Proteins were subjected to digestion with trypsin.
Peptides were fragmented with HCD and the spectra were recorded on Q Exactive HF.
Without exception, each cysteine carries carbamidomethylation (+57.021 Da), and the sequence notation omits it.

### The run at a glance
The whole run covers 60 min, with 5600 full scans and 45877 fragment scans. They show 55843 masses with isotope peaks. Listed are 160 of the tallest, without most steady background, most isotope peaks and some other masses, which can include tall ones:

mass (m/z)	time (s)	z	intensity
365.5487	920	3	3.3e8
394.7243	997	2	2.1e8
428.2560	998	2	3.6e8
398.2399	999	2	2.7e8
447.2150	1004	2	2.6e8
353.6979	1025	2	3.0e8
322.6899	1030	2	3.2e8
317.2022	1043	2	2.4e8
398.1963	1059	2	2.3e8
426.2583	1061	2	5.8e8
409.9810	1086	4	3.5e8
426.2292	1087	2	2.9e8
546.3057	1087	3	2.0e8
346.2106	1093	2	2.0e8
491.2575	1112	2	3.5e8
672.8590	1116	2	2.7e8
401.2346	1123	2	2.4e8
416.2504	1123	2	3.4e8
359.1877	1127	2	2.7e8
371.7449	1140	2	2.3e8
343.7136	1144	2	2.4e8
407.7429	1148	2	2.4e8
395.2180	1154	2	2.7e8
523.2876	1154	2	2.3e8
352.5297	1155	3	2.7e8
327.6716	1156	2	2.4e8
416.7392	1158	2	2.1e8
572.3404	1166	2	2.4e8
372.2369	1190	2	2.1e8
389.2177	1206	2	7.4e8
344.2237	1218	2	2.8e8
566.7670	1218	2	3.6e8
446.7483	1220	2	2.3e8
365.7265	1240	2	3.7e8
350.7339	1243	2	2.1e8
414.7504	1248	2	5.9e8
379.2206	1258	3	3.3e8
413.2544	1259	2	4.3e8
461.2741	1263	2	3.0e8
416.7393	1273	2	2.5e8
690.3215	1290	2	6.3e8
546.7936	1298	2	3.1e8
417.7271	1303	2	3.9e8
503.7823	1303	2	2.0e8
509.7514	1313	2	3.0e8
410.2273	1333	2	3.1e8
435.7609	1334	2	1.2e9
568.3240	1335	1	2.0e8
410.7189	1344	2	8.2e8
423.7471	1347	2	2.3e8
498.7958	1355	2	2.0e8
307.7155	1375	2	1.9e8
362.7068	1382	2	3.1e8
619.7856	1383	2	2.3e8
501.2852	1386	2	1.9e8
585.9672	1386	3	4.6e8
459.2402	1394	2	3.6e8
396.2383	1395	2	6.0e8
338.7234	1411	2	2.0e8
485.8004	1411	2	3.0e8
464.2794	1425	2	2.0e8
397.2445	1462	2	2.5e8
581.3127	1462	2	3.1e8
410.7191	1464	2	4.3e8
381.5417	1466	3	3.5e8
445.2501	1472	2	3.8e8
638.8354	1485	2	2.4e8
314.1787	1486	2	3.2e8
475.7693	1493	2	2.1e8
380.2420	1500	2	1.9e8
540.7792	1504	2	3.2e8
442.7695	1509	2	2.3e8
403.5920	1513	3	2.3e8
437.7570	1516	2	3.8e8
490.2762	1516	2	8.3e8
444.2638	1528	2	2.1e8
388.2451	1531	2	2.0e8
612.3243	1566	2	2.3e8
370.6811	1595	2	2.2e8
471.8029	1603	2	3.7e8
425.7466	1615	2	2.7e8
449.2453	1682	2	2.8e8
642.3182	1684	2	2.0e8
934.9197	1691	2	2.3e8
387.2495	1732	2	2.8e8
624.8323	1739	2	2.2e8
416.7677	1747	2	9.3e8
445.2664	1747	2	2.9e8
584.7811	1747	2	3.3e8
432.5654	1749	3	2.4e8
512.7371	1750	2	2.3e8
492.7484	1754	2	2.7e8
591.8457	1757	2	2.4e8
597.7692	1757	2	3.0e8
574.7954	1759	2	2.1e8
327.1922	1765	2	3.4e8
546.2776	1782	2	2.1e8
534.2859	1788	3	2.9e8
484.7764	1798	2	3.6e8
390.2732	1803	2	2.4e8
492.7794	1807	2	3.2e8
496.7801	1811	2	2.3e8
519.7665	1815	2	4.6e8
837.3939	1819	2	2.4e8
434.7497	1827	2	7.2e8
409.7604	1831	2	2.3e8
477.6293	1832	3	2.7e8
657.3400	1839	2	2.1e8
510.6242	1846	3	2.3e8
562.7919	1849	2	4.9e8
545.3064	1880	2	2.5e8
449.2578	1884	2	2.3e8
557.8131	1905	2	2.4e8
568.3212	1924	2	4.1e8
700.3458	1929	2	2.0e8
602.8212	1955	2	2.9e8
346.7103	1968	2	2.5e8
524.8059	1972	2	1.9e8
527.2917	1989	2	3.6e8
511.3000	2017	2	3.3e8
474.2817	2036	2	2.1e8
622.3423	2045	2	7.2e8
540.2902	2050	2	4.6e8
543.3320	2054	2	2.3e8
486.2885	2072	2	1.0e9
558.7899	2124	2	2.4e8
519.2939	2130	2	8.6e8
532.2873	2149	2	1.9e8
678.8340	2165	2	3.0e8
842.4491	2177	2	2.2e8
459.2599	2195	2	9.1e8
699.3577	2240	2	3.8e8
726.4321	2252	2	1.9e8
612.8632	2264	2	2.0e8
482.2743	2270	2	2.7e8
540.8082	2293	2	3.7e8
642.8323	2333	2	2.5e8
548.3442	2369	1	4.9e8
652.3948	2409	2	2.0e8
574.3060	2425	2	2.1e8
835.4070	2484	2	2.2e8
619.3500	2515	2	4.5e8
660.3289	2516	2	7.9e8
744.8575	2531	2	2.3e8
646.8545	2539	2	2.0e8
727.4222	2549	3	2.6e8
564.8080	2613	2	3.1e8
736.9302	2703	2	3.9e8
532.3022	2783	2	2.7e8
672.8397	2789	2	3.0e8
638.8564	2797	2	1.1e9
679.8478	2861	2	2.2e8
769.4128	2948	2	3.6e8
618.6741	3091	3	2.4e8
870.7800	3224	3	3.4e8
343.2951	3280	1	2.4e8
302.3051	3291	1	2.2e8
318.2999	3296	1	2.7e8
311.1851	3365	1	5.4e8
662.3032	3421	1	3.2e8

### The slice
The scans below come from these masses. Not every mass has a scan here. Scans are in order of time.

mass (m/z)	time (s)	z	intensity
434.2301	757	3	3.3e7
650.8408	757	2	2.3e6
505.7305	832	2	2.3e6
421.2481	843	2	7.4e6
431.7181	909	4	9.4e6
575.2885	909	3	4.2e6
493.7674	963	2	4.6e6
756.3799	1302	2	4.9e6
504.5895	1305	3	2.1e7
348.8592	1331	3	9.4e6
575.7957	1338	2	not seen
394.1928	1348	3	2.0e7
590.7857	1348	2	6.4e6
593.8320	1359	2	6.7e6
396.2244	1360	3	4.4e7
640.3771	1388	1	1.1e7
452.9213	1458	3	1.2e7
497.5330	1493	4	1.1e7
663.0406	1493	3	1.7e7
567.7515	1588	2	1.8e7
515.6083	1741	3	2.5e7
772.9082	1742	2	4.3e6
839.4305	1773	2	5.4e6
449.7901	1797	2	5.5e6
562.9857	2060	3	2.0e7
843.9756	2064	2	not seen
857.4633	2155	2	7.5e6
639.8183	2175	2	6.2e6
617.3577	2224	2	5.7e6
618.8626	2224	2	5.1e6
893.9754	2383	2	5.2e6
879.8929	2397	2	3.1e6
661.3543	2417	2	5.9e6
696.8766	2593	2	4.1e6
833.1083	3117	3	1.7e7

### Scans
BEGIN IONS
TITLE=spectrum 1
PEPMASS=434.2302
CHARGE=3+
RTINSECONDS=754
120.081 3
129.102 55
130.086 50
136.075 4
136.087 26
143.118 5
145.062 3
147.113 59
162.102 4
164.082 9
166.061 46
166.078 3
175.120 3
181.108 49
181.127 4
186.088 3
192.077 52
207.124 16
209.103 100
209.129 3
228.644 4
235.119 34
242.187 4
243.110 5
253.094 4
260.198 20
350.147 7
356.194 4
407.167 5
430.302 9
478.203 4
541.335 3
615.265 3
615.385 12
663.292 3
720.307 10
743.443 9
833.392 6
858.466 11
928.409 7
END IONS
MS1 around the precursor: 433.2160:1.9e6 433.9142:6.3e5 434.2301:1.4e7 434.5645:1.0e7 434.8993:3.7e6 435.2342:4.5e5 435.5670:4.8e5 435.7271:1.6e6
Labelled peaks: 147.11 = y1 +K, 260.20 = y2 +I, 430.30 = y4 +GL, 615.39 = y6 +GQ, 743.44 = y8 +GA, 858.47 = y9 +D, 209.10 = b2 +AH, 615.27 = b6, 928.41 = b10, 129.10 = y1-H2O, 130.09 = y1-NH3, 242.19 = y2-H2O, 541.34 = y5-NH3, 181.11 = a2, 186.09 = internal GQ, 207.12 = internal HP-CO, 235.12 = internal HP, 243.11 = internal GQG, 253.09 = internal HD, 350.15 = internal PHD, 356.19 = internal GQGL, 407.17 = internal PHDG, 478.20 = internal PHDGA
Potential peptides:
1) AHPHDGAGQGLIK: firm

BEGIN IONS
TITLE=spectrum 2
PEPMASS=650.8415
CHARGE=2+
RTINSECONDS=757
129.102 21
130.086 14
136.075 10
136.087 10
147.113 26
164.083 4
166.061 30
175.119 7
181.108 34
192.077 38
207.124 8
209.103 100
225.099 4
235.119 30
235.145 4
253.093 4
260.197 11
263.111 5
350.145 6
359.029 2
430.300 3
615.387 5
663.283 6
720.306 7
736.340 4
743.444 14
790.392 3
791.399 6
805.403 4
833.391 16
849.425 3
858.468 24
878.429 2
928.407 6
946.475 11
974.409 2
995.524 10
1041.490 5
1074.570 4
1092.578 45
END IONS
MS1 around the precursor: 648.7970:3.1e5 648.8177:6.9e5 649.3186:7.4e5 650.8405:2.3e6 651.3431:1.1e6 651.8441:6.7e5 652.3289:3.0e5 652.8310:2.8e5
Same neutral mass as scan 1, at another charge and at about the same time. Shared peaks include that scan's b2, b10, y1, y2, y4, y6, y8 and y9.
Labelled peaks: 147.11 = y1 +K, 260.20 = y2 +I, 430.30 = y4 +GL, 615.39 = y6 +GQ, 743.44 = y8 +GA, 858.47 = y9 +D, 995.52 = y10 +H, 1092.58 = y11 +P, 209.10 = b2 +AH, 928.41 = b10, 1041.49 = b11 +L, 129.10 = y1-H2O, 130.09 = y1-NH3, 1074.57 = y11-H2O, 181.11 = a2, 207.12 = internal HP-CO, 225.10 = internal HD-CO, 235.12 = internal HP, 253.09 = internal HD, 350.15 = internal PHD
Potential peptides:
1) AHPHDGAGQGLIK: firm

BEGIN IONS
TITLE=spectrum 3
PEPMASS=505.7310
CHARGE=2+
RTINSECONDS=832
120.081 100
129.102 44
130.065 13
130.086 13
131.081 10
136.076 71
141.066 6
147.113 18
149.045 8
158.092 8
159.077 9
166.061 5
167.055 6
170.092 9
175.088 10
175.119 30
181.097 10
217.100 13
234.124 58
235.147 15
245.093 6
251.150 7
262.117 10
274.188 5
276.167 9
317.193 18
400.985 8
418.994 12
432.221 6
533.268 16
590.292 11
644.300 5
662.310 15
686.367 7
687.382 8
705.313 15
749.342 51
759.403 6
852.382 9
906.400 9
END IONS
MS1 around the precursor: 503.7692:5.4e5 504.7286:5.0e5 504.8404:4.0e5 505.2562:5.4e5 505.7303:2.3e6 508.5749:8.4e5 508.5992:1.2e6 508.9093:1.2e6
Labelled peaks: 175.12 = y1 +R, 276.17 = y2 +T, 590.29 = y5 +NAE, 705.31 = y6 +D, 852.38 = y7 +F, 159.08 = b2 +GT, 158.09 = y1-NH3, 141.07 = b2-H2O, 131.08 = a2, 120.08 = imm F
Potential peptides:
1) GTFDNAETR: firm

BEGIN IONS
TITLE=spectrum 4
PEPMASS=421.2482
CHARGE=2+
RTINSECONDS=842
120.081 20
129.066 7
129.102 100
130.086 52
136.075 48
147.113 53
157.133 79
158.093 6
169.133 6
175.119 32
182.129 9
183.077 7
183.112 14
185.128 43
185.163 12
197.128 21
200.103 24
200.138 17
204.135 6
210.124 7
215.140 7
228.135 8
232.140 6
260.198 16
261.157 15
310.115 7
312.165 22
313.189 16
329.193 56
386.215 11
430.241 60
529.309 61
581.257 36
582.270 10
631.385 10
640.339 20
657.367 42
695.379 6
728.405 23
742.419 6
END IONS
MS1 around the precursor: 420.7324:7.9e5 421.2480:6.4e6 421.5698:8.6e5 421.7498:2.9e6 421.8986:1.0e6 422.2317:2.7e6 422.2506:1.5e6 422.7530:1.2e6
Labelled peaks: 175.12 = y1 +R, 232.14 = y2 +G, 329.19 = y3 +P, 430.24 = y4 +T, 529.31 = y5 +V, 657.37 = y6 +Q, 728.41 = y7 +A, 185.13 = b2 +LA, 313.19 = b3 +Q, 158.09 = y1-NH3, 312.17 = y3-NH3, 640.34 = y6-NH3, 157.13 = a2, 200.10 = internal AQ, 200.14 = internal QV-CO, 228.14 = internal QV
Potential peptides:
1) LAQVTPGR: firm

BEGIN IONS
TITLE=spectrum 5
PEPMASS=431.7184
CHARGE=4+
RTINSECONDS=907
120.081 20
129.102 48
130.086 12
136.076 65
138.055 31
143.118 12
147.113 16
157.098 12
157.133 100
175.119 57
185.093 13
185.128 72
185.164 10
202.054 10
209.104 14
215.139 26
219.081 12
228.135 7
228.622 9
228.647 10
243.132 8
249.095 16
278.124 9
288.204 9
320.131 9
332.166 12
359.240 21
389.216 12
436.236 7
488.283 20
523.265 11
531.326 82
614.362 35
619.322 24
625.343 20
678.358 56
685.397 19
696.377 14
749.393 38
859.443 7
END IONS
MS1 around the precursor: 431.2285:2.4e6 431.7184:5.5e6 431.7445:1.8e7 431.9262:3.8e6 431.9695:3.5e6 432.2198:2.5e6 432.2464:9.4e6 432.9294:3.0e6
Labelled peaks: 175.12 = y1 +R, 389.22 = y3 +VD, 488.28 = y4 +V, 625.34 = y5 +H, 696.38 = y6 +A, 859.44 = y7 +Y, 228.14 = b2 +VQ, 436.24 = b4 +HA, 523.27 = b5 +S, 678.36 = y6-H2O, 136.08 = imm Y
Potential peptides:
1) VQHASPSGTYAHVVDR: firm

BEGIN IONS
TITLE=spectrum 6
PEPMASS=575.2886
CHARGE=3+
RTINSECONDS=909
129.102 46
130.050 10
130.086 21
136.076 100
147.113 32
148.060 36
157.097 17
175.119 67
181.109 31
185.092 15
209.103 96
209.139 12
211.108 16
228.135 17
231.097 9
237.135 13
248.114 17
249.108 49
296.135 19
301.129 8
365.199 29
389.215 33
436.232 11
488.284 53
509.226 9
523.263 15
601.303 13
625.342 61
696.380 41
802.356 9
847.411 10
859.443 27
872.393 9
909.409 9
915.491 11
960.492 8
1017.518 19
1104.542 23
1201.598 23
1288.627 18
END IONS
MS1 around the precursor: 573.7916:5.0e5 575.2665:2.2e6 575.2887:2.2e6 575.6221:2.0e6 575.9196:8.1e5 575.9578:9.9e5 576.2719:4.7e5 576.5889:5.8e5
The same neutral mass as scan 5, at another charge and at about the same time. The peaks in common include scan 5's b4, b5, y1, y3, y4, y5, y6 and y7.
Labelled peaks: 175.12 = y1 +R, 389.22 = y3 +VD, 488.28 = y4 +V, 625.34 = y5 +H, 696.38 = y6 +A, 859.44 = y7 +Y, 960.49 = y8 +T, 1017.52 = y9 +G, 1104.54 = y10 +S, 1201.60 = y11 +P, 601.30 = y11^2+, 1288.63 = y12 +S, 228.14 = b2 +VQ, 436.23 = b4 +HA, 523.26 = b5 +S, 211.11 = b2-NH3, 847.41 = b9-H2O, 157.10 = internal SP-CO, 181.11 = internal HA-CO, 185.09 = internal SP, 209.10 = internal HA, 209.14 = internal HV-CO, 237.14 = internal HV, 296.14 = internal HAS, 136.08 = imm Y
Potential peptides:
1) VQHASPSGTYAHVVDR: firm

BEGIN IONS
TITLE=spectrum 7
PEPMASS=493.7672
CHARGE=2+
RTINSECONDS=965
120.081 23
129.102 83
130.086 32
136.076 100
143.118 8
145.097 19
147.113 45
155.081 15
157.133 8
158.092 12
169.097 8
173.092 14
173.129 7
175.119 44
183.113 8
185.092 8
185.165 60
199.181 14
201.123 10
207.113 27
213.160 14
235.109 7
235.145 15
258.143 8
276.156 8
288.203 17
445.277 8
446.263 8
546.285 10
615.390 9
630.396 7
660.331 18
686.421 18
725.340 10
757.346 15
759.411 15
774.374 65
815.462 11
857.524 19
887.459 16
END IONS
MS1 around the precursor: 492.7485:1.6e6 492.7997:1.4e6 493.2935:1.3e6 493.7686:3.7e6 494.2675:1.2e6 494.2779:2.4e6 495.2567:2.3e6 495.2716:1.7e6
Labelled peaks: 175.12 = y1 +R, 288.20 = y2 +I, 546.29 = y4 +EE, 660.33 = y5 +N, 774.37 = y6 +N, 887.46 = y7 +L, 213.16 = b2 +VL, 158.09 = y1-NH3, 757.35 = y6-NH3, 185.17 = a2
Potential peptides:
1) VLNNEEIR: firm

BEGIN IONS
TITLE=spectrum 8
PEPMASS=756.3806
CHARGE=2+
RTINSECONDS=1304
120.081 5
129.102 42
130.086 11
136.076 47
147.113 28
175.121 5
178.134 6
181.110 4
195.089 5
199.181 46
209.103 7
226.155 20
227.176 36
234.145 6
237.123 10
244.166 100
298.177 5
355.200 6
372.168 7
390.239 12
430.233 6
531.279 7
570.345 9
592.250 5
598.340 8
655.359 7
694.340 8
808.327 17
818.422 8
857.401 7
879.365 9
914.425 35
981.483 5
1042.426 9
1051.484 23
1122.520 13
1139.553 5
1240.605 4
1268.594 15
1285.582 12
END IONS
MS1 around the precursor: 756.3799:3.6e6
Labelled peaks: 147.11 = y1 +K, 244.17 = y2 +P, 430.23 = y4 +GE, 531.28 = y5 +T, 694.34 = y6 +Y, 857.40 = y7 +Y, 914.43 = y8 +G, 1051.48 = y9 +H, 1122.52 = y10 +A, 1285.58 = y11 +Y, 227.18 = b2 +LL, 390.24 = b3 +Y, 598.34 = b5 +AH, 655.36 = b6 +G, 818.42 = b7 +Y, 981.48 = b8 +Y, 1139.55 = b10 +TG, 1268.59 = b11 +E, 129.10 = y1-H2O, 130.09 = y1-NH3, 226.16 = y2-H2O, 355.20 = y3-H2O, 199.18 = a2, 1240.61 = a11, 181.11 = internal AH-CO, 195.09 = internal HG, 209.10 = internal AH, 372.17 = internal YAH, 136.08 = imm Y
Potential peptides:
1) LLYAHGYYTGEPK: firm

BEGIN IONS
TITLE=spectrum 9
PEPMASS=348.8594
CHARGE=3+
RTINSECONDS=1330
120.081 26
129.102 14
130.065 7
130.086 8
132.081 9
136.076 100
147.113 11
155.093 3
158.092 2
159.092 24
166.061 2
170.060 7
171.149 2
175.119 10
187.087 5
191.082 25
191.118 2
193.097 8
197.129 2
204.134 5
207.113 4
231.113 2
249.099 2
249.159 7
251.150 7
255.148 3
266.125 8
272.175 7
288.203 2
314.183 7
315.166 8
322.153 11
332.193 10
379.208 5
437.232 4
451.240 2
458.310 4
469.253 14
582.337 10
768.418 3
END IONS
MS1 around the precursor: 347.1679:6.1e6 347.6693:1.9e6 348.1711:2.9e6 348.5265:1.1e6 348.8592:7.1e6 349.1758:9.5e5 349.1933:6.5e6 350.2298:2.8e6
Labelled peaks: no ion series assigned
Potential peptides: no reliable match

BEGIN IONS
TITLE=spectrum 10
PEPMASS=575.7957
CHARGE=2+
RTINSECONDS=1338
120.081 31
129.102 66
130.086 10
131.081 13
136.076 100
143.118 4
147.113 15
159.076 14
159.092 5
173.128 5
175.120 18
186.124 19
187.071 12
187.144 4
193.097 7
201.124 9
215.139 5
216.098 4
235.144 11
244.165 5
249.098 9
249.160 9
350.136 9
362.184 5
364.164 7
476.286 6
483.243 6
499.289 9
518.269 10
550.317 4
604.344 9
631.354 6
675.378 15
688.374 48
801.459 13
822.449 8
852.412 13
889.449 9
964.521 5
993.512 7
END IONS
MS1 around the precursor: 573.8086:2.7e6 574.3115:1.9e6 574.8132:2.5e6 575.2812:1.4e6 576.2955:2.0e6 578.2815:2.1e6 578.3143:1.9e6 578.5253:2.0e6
Labelled peaks: 175.12 = y1 +R, 518.27 = y4 +TQN, 631.35 = y5 +L, 688.37 = y6 +G, 801.46 = y7 +L, 964.52 = y8 +Y, 187.07 = b2 +GE, 350.14 = b3 +Y, 159.08 = a2, 187.14 = internal LT-CO, 215.14 = internal LT, 136.08 = imm Y
Potential peptides:
1) GEYLGLTQNR: firm
Probably co-isolated: SAGNFAQLTSR, 2+, precursor 576.29. Ions: 216.10 = b3, 476.29 = y4, 604.34 = y5, 675.38 = y6, 822.45 = y7, 993.51 = y9

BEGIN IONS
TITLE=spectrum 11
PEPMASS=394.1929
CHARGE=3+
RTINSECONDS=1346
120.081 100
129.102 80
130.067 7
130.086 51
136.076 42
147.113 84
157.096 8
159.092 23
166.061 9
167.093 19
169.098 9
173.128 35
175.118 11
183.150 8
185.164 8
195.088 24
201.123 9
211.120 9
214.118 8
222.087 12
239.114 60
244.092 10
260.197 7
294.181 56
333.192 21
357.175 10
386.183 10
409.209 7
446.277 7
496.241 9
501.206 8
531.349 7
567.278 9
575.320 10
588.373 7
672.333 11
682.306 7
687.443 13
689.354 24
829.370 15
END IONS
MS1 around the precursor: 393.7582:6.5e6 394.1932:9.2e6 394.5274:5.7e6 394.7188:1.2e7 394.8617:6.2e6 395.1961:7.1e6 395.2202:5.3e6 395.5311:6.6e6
Labelled peaks: 147.11 = y1 +K, 294.18 = y2 +F, 409.21 = y3 +D, 496.24 = y4 +S, 567.28 = y5 +A, 682.31 = y6 +D, 829.37 = y7 +F, 129.10 = y1-H2O, 130.09 = y1-NH3, 386.18 = internal THF, 501.21 = internal THFD, 120.08 = imm F
Potential peptides:
1) ITHFDASDFK: firm

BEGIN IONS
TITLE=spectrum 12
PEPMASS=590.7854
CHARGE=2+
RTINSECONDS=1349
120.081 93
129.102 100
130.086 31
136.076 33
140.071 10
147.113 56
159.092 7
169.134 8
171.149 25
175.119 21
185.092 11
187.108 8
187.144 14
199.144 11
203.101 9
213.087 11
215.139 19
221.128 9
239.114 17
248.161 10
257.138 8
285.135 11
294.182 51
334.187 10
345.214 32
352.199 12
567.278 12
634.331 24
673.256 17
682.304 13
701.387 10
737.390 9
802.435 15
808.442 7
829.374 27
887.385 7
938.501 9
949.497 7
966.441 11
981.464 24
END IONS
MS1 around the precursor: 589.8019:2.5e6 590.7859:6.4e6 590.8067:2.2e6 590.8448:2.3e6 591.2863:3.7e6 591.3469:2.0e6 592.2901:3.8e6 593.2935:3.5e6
Same neutral mass as scan 11, in a different charge state and at about the same time. Recurring here: that scan's y1, y2, y5, y6 and y7.
Labelled peaks: 147.11 = y1 +K, 294.18 = y2 +F, 567.28 = y5 +ASD, 682.30 = y6 +D, 829.37 = y7 +F, 966.44 = y8 +H, 215.14 = b2 +IT, 352.20 = b3 +H, 887.39 = b8, 129.10 = y1-H2O, 130.09 = y1-NH3, 334.19 = b3-H2O, 187.14 = a2, 239.11 = internal TH, 257.14 = internal HF-CO, 285.14 = internal HF, 120.08 = imm F
Potential peptides:
1) ITHFDASDFK: firm

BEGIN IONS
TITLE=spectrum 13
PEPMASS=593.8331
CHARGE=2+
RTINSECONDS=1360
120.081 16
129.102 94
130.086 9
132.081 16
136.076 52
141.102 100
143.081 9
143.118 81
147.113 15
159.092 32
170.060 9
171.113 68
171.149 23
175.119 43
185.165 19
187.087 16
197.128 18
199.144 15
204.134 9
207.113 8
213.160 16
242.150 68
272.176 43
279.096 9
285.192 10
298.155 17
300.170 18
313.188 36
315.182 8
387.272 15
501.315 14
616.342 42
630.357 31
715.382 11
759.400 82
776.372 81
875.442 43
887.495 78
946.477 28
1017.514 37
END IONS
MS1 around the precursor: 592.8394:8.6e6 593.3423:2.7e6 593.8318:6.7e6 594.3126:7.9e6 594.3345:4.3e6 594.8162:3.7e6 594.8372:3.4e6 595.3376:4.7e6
Labelled peaks: 175.12 = y1 +R, 501.32 = y4 +INV, 630.36 = y5 +E, 759.40 = y6 +E, 887.50 = y7 +K, 300.17 = b2 +LW, 272.18 = a2, 159.09 = imm W
Potential peptides:
1) LWKEEINVR: firm

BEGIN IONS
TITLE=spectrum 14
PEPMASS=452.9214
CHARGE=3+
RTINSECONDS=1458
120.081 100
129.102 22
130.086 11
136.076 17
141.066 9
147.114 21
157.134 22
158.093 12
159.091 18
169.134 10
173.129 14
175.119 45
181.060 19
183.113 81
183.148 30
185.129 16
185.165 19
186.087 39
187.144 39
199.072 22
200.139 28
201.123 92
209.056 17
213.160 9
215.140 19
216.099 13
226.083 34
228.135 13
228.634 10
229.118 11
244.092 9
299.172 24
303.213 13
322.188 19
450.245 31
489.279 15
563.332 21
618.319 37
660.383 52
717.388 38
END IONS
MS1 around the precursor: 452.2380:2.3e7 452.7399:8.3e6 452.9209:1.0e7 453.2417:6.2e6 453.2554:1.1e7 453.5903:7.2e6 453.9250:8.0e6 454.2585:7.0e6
Labelled peaks: 175.12 = y1 +R, 303.21 = y2 +K, 489.28 = y4 +GE, 618.32 = y5 +E, 717.39 = y6 +V, 229.12 = b2 +EV, 158.09 = y1-NH3, 201.12 = a2, 299.17 = internal LAN
Potential peptides:
1) EVLANIVEGEKR: good

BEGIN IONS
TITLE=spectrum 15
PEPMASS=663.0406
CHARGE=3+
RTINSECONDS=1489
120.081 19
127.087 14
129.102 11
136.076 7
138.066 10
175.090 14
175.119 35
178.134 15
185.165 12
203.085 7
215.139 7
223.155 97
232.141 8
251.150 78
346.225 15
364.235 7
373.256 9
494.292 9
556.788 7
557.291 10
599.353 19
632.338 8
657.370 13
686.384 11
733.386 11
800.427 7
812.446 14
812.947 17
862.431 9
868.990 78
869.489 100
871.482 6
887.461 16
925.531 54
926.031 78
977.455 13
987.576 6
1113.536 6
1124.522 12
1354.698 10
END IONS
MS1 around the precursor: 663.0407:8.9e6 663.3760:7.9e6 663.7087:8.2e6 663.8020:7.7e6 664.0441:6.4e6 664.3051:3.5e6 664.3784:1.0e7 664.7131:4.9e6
Labelled peaks: 175.12 = y1 +R, 373.26 = y3 +VV, 599.35 = y5 +PE, 686.38 = y6 +S, 800.43 = y7 +N, 887.46 = y8 +S, 1354.70 = y12, 812.45 = y14^2+ +LR, 868.99 = y15^2+ +L, 925.53 = y16^2+ +L, 251.15 = b2 +HL, 364.24 = b3 +L, 987.58 = b8, 494.29 = b8^2+, 556.79 = y10-NH3^2+, 346.23 = b3-H2O, 223.16 = a2, 657.37 = parent-NH3^3+, 812.95 = y14^2+ M+1, 869.49 = y15^2+ M+1, 926.03 = y16^2+ M+1
Potential peptides:
1) HLLLRPQEISNSPEVVR: firm
Probably co-isolated: AMFDETTADAVR, 2+, precursor 663.80. Ions: 203.09 = b2, 632.34 = y6, 733.39 = y7, 862.43 = y8, 977.46 = y9, 1124.52 = y10

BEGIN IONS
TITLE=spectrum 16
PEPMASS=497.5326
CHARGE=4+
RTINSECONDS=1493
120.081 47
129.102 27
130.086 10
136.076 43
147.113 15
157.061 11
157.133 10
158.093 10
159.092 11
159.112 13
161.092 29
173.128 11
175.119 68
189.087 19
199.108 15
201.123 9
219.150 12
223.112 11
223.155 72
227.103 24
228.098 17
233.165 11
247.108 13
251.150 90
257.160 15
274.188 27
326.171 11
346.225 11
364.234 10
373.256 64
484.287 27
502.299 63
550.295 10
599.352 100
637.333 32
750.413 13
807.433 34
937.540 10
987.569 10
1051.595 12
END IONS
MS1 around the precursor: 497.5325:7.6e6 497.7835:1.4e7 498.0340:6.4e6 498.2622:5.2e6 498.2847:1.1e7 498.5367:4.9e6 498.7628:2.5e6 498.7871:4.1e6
Same neutral mass as scan 15, in a different charge state and at about the same time. The peaks in common include that scan's b2, b3, b8, y1, y3 and y5.
Labelled peaks: 175.12 = y1 +R, 274.19 = y2 +V, 373.26 = y3 +V, 502.30 = y4 +E, 599.35 = y5 +P, 251.15 = b2 +HL, 364.23 = b3 +L, 987.57 = b8, 158.09 = y1-NH3, 257.16 = y2-NH3, 484.29 = y4-H2O, 346.23 = b3-H2O, 223.16 = a2, 173.13 = internal IS-CO, 199.11 = internal PE-CO, 201.12 = internal IS, 227.10 = internal PE, 326.17 = internal PEV
Potential peptides:
1) HLLLRPQEISNSPEVVR: firm

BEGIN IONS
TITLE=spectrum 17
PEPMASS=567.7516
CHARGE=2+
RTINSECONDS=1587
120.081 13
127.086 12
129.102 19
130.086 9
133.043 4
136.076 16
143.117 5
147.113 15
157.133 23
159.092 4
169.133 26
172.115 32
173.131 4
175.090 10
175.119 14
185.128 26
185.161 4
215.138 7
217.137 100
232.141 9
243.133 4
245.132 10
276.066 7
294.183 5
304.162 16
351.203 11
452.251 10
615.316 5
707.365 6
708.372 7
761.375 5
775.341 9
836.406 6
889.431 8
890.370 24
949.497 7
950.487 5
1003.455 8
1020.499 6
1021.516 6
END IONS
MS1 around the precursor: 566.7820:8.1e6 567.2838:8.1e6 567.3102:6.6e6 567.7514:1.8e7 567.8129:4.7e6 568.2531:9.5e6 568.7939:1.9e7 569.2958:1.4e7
Labelled peaks: 147.11 = y1 +K, 294.18 = y2 +F, 351.20 = y3 +G, 452.25 = y4 +T, 615.32 = y5 +Y, 775.34 = y6 +C, 890.37 = y7 +D, 1003.46 = y8 +L, 245.13 = b2 +ML, 129.10 = y1-H2O, 130.09 = y1-NH3, 217.14 = a2, 276.07 = internal DC, 120.08 = imm F, 133.04 = imm C(cam), 136.08 = imm Y
Potential peptides:
1) MLDCYTGFK: firm

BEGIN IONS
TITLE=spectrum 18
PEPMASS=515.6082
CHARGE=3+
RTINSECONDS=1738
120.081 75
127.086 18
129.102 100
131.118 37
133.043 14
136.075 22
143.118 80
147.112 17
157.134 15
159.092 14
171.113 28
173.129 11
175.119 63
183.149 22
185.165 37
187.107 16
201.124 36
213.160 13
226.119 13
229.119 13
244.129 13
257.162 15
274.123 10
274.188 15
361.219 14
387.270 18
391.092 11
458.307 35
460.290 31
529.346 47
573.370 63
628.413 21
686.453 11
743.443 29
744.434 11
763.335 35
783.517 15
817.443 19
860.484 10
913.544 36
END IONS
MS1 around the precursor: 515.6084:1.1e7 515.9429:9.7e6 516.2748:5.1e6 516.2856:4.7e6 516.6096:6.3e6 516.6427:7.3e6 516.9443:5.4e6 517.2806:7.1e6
Labelled peaks: 175.12 = y1 +R, 274.19 = y2 +V, 387.27 = y3 +I, 458.31 = y4 +A, 529.35 = y5 +A, 628.41 = y6 +V, 743.44 = y7 +D, 913.54 = y9 +GI, 274.12 = b2 +IC, 257.16 = y2-NH3, 391.09 = internal CDD, 133.04 = imm C(cam)
Potential peptides:
1) ICDDKGIDVAAIVR: firm

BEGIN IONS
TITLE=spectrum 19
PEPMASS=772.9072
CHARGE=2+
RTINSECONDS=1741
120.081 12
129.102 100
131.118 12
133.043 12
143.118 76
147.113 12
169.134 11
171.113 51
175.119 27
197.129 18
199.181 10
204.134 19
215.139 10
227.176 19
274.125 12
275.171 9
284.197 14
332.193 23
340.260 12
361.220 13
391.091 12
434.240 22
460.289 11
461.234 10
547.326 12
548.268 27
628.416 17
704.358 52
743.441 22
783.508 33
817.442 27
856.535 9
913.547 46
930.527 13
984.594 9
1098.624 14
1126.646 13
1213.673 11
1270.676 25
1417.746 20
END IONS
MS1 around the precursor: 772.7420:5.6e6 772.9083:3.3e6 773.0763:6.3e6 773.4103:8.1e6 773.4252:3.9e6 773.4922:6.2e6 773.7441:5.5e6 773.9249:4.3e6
Same neutral mass as scan 18, at another charge and at about the same time. Recurring here: scan 18's b2, y1, y6, y7 and y9.
Labelled peaks: 175.12 = y1 +R, 628.42 = y6, 743.44 = y7 +D, 856.54 = y8 +I, 913.55 = y9 +G, 274.13 = b2 +IC, 133.04 = imm C(cam)
Potential peptides:
1) ICDDKGIDVAAIVR: good

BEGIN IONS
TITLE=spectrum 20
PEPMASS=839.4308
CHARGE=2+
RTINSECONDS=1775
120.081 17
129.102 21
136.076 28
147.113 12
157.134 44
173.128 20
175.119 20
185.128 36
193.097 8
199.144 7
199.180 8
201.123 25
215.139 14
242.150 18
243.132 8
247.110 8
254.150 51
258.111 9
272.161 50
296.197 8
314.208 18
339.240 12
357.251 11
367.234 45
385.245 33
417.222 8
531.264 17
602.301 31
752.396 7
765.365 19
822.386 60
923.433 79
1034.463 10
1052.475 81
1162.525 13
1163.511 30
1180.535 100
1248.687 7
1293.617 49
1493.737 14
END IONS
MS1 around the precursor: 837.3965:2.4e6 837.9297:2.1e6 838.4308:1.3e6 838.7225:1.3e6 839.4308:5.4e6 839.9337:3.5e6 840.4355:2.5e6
Labelled peaks: 175.12 = y1 +R, 417.22 = y3 +NQ, 531.26 = y4 +N, 602.30 = y5 +A, 765.37 = y6 +Y, 822.39 = y7 +G, 923.43 = y8 +T, 1052.48 = y9 +E, 1180.54 = y10 +Q, 1293.62 = y11 +L, 1493.74 = y13 +SL, 185.13 = b2 +AI, 272.16 = b3 +S, 385.25 = b4 +L, 1034.46 = y9-H2O, 1162.53 = y10-H2O, 1163.51 = y10-NH3, 254.15 = b3-H2O, 367.23 = b4-H2O, 157.13 = a2, 357.25 = a4, 173.13 = internal IS-CO, 201.12 = internal IS, 242.15 = internal LQ, 258.11 = internal QE, 296.20 = internal ISL-H2O, 314.21 = internal ISL, 136.08 = imm Y
Potential peptides:
1) AISLLQETGYANNQR: firm

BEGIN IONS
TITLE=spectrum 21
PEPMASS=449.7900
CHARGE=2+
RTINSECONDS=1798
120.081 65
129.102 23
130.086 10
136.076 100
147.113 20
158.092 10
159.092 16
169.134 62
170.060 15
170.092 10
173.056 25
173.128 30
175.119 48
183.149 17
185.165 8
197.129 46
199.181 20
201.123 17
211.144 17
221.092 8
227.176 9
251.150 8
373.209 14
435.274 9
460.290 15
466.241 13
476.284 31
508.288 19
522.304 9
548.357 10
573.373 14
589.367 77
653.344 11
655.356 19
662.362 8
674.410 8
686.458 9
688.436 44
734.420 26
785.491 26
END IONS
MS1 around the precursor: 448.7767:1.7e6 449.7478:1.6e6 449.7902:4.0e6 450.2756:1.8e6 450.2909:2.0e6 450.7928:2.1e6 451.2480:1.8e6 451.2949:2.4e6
Labelled peaks: 175.12 = y1 +R, 476.28 = y4 +SLT, 589.37 = y5 +I, 688.44 = y6 +V, 785.49 = y7 +P, 211.14 = b2 +IP, 158.09 = y1-NH3, 183.15 = a2
Potential peptides:
1) IPVISLTR: firm

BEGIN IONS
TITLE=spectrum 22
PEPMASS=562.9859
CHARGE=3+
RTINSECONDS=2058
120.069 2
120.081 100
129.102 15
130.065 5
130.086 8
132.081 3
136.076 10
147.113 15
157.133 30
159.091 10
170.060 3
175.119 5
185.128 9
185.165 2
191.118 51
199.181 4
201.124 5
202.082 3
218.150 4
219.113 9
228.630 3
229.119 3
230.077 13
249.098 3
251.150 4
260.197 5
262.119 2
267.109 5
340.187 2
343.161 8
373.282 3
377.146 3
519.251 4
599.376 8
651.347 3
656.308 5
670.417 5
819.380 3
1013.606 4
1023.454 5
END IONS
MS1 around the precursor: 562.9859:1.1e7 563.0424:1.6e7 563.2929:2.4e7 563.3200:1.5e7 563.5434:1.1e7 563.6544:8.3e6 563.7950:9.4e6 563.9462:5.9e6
Labelled peaks: 147.11 = y1 +K, 260.20 = y2 +L, 373.28 = y3 +L, 599.38 = y5 +PE, 670.42 = y6 +A, 1013.61 = y9 +TNK, 219.11 = b2 +AF, 129.10 = y1-H2O, 130.09 = y1-NH3, 191.12 = a2, 201.12 = internal DI-CO, 202.08 = internal ND-CO, 229.12 = internal DI, 230.08 = internal ND, 262.12 = internal FN, 340.19 = internal PEL, 343.16 = internal NDI, 377.15 = internal FND, 120.08 = imm F
Potential peptides:
1) AFNDILTNKAPELLK: firm

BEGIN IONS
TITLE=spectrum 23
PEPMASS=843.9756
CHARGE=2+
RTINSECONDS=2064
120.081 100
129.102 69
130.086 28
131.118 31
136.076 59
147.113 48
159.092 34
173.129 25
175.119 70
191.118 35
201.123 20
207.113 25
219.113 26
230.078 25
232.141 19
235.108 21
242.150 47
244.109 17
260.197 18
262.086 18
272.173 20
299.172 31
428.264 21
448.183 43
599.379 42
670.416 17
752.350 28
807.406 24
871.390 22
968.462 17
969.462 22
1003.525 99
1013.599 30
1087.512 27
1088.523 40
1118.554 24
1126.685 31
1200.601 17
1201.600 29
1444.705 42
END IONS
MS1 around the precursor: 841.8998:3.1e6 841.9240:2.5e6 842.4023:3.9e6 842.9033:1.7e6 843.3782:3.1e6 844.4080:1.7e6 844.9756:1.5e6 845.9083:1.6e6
The same neutral mass as scan 22, in a different charge state and at about the same time. Shared peaks include that scan's b2, y1, y2, y5, y6 and y9.
Labelled peaks: 147.11 = y1 +K, 260.20 = y2 +L, 599.38 = y5 +PEL, 670.42 = y6 +A, 1013.60 = y9 +TNK, 1126.69 = y10 +L, 219.11 = b2 +AF, 448.18 = b4 +ND, 129.10 = y1-H2O, 130.09 = y1-NH3, 191.12 = a2, 120.08 = imm F
Potential peptides:
1) AFNDILTNKAPELLK: firm

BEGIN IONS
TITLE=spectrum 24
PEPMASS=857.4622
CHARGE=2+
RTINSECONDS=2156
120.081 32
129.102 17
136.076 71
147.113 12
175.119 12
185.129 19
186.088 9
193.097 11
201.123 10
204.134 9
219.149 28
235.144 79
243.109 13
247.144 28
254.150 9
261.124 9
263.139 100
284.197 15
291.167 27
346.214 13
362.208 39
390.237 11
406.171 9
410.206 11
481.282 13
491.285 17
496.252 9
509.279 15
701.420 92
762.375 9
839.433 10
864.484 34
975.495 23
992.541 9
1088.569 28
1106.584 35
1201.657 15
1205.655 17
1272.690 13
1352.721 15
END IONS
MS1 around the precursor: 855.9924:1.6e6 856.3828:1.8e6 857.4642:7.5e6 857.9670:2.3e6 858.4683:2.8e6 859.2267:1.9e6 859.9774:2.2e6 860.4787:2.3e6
Labelled peaks: 147.11 = y1 +K, 204.13 = y2 +G, 291.17 = y3 +S, 390.24 = y4 +V, 491.29 = y5 +T, 701.42 = y7 +PL, 864.48 = y8 +Y, 992.54 = y9 +Q, 1106.58 = y10 +N, 1205.66 = y11 +V, 1352.72 = y12 +F, 263.14 = b2 +YV, 362.21 = b3 +V, 509.28 = b4 +F, 129.10 = y1-H2O, 1088.57 = y10-H2O, 235.14 = a2, 481.28 = a4, 201.12 = internal TV, 219.15 = internal VF-CO, 243.11 = internal NQ, 247.14 = internal VF, 261.12 = internal YP, 346.21 = internal VVF, 406.17 = internal NQY, 120.08 = imm F, 136.08 = imm Y
Potential peptides:
1) YVVFVNQYPLTVSGK: firm

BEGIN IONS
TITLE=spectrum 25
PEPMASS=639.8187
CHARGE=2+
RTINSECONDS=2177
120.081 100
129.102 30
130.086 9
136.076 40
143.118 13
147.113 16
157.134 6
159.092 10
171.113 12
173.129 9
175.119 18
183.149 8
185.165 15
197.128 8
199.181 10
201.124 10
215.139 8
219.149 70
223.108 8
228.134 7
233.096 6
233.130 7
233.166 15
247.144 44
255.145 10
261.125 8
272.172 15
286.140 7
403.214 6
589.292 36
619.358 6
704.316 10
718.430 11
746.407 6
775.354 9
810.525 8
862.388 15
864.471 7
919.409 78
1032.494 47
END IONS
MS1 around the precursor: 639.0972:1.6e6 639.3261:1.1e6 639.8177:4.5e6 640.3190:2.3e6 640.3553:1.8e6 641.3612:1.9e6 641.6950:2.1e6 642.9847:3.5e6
Labelled peaks: 175.12 = y1 +R, 272.17 = y2 +P, 403.21 = y3 +M, 589.29 = y4 +W, 704.32 = y5 +D, 775.35 = y6 +A, 862.39 = y7 +S, 919.41 = y8 +G, 1032.49 = y9 +I, 247.14 = b2 +VF, 255.15 = y2-NH3, 219.15 = a2, 143.12 = internal IG-CO, 171.11 = internal IG, 120.08 = imm F, 159.09 = imm W
Potential peptides:
1) VFIGSADWMPR: firm

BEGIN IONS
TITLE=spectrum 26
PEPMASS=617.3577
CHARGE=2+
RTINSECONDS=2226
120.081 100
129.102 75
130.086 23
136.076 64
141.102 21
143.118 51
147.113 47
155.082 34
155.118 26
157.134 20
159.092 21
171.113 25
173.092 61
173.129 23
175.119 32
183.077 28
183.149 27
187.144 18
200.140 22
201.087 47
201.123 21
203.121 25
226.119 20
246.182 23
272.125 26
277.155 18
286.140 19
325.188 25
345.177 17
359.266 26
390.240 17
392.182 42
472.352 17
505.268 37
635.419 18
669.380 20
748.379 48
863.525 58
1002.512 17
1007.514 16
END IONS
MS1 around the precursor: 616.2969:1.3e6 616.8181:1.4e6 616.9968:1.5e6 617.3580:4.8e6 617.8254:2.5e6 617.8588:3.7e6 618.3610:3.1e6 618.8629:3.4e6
Labelled peaks: 147.11 = y1 +K, 246.18 = y2 +V, 359.27 = y3 +I, 472.35 = y4 +I, 635.42 = y5 +Y, 863.53 = y7 +DL, 201.09 = b2 +EA, 272.13 = b3 +A, 129.10 = y1-H2O, 130.09 = y1-NH3, 183.08 = b2-H2O, 173.09 = a2, 286.14 = internal AVD, 390.24 = internal LYI, 392.18 = internal DLY, 505.27 = internal DLYI, 136.08 = imm Y
Potential peptides:
1) EAAVDLYIIVK: firm

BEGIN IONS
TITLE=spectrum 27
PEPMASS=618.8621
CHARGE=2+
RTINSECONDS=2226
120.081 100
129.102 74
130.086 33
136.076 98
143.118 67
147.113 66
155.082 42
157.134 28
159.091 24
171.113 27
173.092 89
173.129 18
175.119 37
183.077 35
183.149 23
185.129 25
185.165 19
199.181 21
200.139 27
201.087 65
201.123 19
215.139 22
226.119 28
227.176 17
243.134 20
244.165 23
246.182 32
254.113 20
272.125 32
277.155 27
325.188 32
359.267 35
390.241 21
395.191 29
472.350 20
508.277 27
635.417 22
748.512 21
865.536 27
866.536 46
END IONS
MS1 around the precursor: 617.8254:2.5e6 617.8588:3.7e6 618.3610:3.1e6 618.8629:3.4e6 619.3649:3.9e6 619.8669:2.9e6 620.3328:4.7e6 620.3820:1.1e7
Labelled peaks: 147.11 = y1 +K, 246.18 = y2 +V, 359.27 = y3 +I, 472.35 = y4 +I, 635.42 = y5 +Y, 201.09 = b2 +EA, 272.13 = b3 +A, 129.10 = y1-H2O, 130.09 = y1-NH3, 183.08 = b2-H2O, 254.11 = b3-H2O, 173.09 = a2, 390.24 = internal LYI, 136.08 = imm Y
Potential peptides:
1) EAAVDLYIIVK via the M+3 peak: firm

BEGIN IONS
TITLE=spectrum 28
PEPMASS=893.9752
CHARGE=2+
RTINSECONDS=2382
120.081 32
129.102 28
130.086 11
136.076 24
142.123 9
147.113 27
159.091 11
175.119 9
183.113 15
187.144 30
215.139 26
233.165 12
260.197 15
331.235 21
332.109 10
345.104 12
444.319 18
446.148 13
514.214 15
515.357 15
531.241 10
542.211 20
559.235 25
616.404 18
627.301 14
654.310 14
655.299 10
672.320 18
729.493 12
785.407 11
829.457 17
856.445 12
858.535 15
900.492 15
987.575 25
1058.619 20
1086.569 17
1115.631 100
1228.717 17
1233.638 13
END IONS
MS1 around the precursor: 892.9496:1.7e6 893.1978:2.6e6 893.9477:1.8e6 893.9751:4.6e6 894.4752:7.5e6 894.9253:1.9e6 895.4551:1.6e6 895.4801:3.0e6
Labelled peaks: 147.11 = y1 +K, 260.20 = y2 +L, 331.24 = y3 +A, 444.32 = y4 +L, 515.36 = y5 +A, 616.40 = y6 +T, 729.49 = y7 +L, 858.54 = y8 +E, 987.58 = y9 +E, 1058.62 = y10 +A, 1115.63 = y11 +G, 1228.72 = y12 +L, 215.14 = b2 +IT, 559.24 = b5 +DDN, 672.32 = b6 +L, 129.10 = y1-H2O, 130.09 = y1-NH3, 542.21 = b5-NH3, 654.31 = b6-H2O, 655.30 = b6-NH3, 187.14 = a2, 531.24 = a5, 332.11 = internal TDD, 345.10 = internal DDN
Potential peptides:
1) ITDDNLGAEELTALALK: firm

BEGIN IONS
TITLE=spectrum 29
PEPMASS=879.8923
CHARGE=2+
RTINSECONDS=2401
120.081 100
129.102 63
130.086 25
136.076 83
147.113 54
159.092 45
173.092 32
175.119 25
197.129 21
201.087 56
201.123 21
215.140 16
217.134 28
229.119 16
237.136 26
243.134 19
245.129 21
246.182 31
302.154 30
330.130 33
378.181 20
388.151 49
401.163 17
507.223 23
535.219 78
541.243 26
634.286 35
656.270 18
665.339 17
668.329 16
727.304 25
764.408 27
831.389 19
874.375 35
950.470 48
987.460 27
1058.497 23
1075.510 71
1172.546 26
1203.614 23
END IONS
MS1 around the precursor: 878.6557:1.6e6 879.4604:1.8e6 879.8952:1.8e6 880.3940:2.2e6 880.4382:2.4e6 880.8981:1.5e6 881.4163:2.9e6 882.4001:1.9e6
Labelled peaks: 147.11 = y1 +K, 378.18 = y3 +CA, 541.24 = y4 +Y, 656.27 = y5 +D, 727.30 = y6 +A, 874.38 = y7 +F, 987.46 = y8 +L, 1058.50 = y9 +A, 1172.55 = y10 +N, 201.09 = b2 +AE, 330.13 = b3 +E, 401.16 = b4 +A, 129.10 = y1-H2O, 130.09 = y1-NH3, 201.12 = y2-NH3, 173.09 = a2, 120.08 = imm F, 136.08 = imm Y, 159.09 = imm W
Potential peptides:
1) AEEAWNALFADYCAK: firm

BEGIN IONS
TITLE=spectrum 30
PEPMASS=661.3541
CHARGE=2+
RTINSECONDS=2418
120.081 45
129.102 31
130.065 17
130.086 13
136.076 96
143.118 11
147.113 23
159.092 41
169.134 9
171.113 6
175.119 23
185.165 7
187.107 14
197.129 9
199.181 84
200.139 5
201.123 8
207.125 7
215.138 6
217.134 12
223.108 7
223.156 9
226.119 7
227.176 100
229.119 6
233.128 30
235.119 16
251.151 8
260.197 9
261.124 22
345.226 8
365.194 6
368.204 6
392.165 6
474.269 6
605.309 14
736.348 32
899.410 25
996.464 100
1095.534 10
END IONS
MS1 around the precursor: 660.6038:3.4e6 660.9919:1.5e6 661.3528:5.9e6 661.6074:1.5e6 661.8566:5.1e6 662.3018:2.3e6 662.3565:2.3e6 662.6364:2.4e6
Labelled peaks: 175.12 = y1 +R, 345.23 = y3 +AV, 474.27 = y4 +E, 605.31 = y5 +M, 736.35 = y6 +M, 899.41 = y7 +Y, 996.46 = y8 +P, 1095.53 = y9 +V, 227.18 = b2 +LL, 199.18 = a2, 143.12 = internal AV-CO, 169.13 = internal VP-CO, 171.11 = internal AV, 197.13 = internal VP, 233.13 = internal PY-CO, 261.12 = internal PY, 392.17 = internal PYM, 136.08 = imm Y
Potential peptides:
1) LLVPYMMEAVR: firm

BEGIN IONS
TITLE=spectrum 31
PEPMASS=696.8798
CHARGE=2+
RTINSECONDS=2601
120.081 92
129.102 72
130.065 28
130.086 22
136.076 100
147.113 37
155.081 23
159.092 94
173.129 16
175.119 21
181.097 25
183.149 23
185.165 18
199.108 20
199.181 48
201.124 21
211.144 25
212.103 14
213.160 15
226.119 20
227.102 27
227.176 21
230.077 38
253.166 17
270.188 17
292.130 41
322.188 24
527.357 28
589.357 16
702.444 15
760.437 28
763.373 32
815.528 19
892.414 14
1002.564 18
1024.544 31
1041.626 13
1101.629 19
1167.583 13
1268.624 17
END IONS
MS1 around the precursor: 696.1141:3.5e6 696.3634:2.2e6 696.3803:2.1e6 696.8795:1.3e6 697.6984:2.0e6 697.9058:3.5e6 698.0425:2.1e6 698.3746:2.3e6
Labelled peaks: 175.12 = y1 +R, 322.19 = y2 +F, 760.44 = y6, 1002.56 = y8 +LE, 1101.63 = y9 +V, 292.13 = b2 +YQ, 120.08 = imm F, 136.08 = imm Y
Potential peptides:
1) YQVLEPLLDFR: fair

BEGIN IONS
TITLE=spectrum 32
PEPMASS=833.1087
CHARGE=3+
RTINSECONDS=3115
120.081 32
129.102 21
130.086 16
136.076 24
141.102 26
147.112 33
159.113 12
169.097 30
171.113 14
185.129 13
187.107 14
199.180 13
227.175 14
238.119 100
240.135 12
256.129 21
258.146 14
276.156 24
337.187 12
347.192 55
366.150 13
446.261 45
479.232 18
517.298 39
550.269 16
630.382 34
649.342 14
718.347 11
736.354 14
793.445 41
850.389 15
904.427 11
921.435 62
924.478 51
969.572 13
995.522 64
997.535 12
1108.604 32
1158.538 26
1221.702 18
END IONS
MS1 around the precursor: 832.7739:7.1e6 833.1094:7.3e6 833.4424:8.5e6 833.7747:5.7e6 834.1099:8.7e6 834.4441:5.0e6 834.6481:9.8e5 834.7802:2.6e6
Labelled peaks: no ion series assigned
Potential peptides: no reliable match

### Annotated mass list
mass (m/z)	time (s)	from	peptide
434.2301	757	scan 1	AHPHDGAGQGLIK
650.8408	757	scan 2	AHPHDGAGQGLIK
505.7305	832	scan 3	GTFDNAETR
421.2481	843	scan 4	LAQVTPGR
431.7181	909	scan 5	VQHASPSGTYAHVVDR
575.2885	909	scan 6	VQHASPSGTYAHVVDR
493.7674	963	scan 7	VLNNEEIR
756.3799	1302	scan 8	LLYAHGYYTGEPK
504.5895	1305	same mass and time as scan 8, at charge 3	LLYAHGYYTGEPK
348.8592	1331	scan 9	unknown
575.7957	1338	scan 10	GEYLGLTQNR
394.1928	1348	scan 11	ITHFDASDFK
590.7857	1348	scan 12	ITHFDASDFK
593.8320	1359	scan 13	LWKEEINVR
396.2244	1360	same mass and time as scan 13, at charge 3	LWKEEINVR
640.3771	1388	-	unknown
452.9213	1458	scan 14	EVLANIVEGEKR
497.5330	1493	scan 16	HLLLRPQEISNSPEVVR
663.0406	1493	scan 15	HLLLRPQEISNSPEVVR
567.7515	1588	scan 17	MLDCYTGFK
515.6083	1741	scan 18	ICDDKGIDVAAIVR
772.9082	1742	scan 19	ICDDKGIDVAAIVR
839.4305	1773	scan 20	AISLLQETGYANNQR
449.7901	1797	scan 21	IPVISLTR
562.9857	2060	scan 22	AFNDILTNKAPELLK
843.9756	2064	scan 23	AFNDILTNKAPELLK
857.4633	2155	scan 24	YVVFVNQYPLTVSGK
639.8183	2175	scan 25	VFIGSADWMPR
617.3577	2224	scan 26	EAAVDLYIIVK
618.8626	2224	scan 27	EAAVDLYIIVK via the M+3 peak
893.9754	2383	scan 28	ITDDNLGAEELTALALK
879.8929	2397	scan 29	AEEAWNALFADYCAK
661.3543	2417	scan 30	LLVPYMMEAVR
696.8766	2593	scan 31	YQVLEPLLDFR (uncertain)
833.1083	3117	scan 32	unknown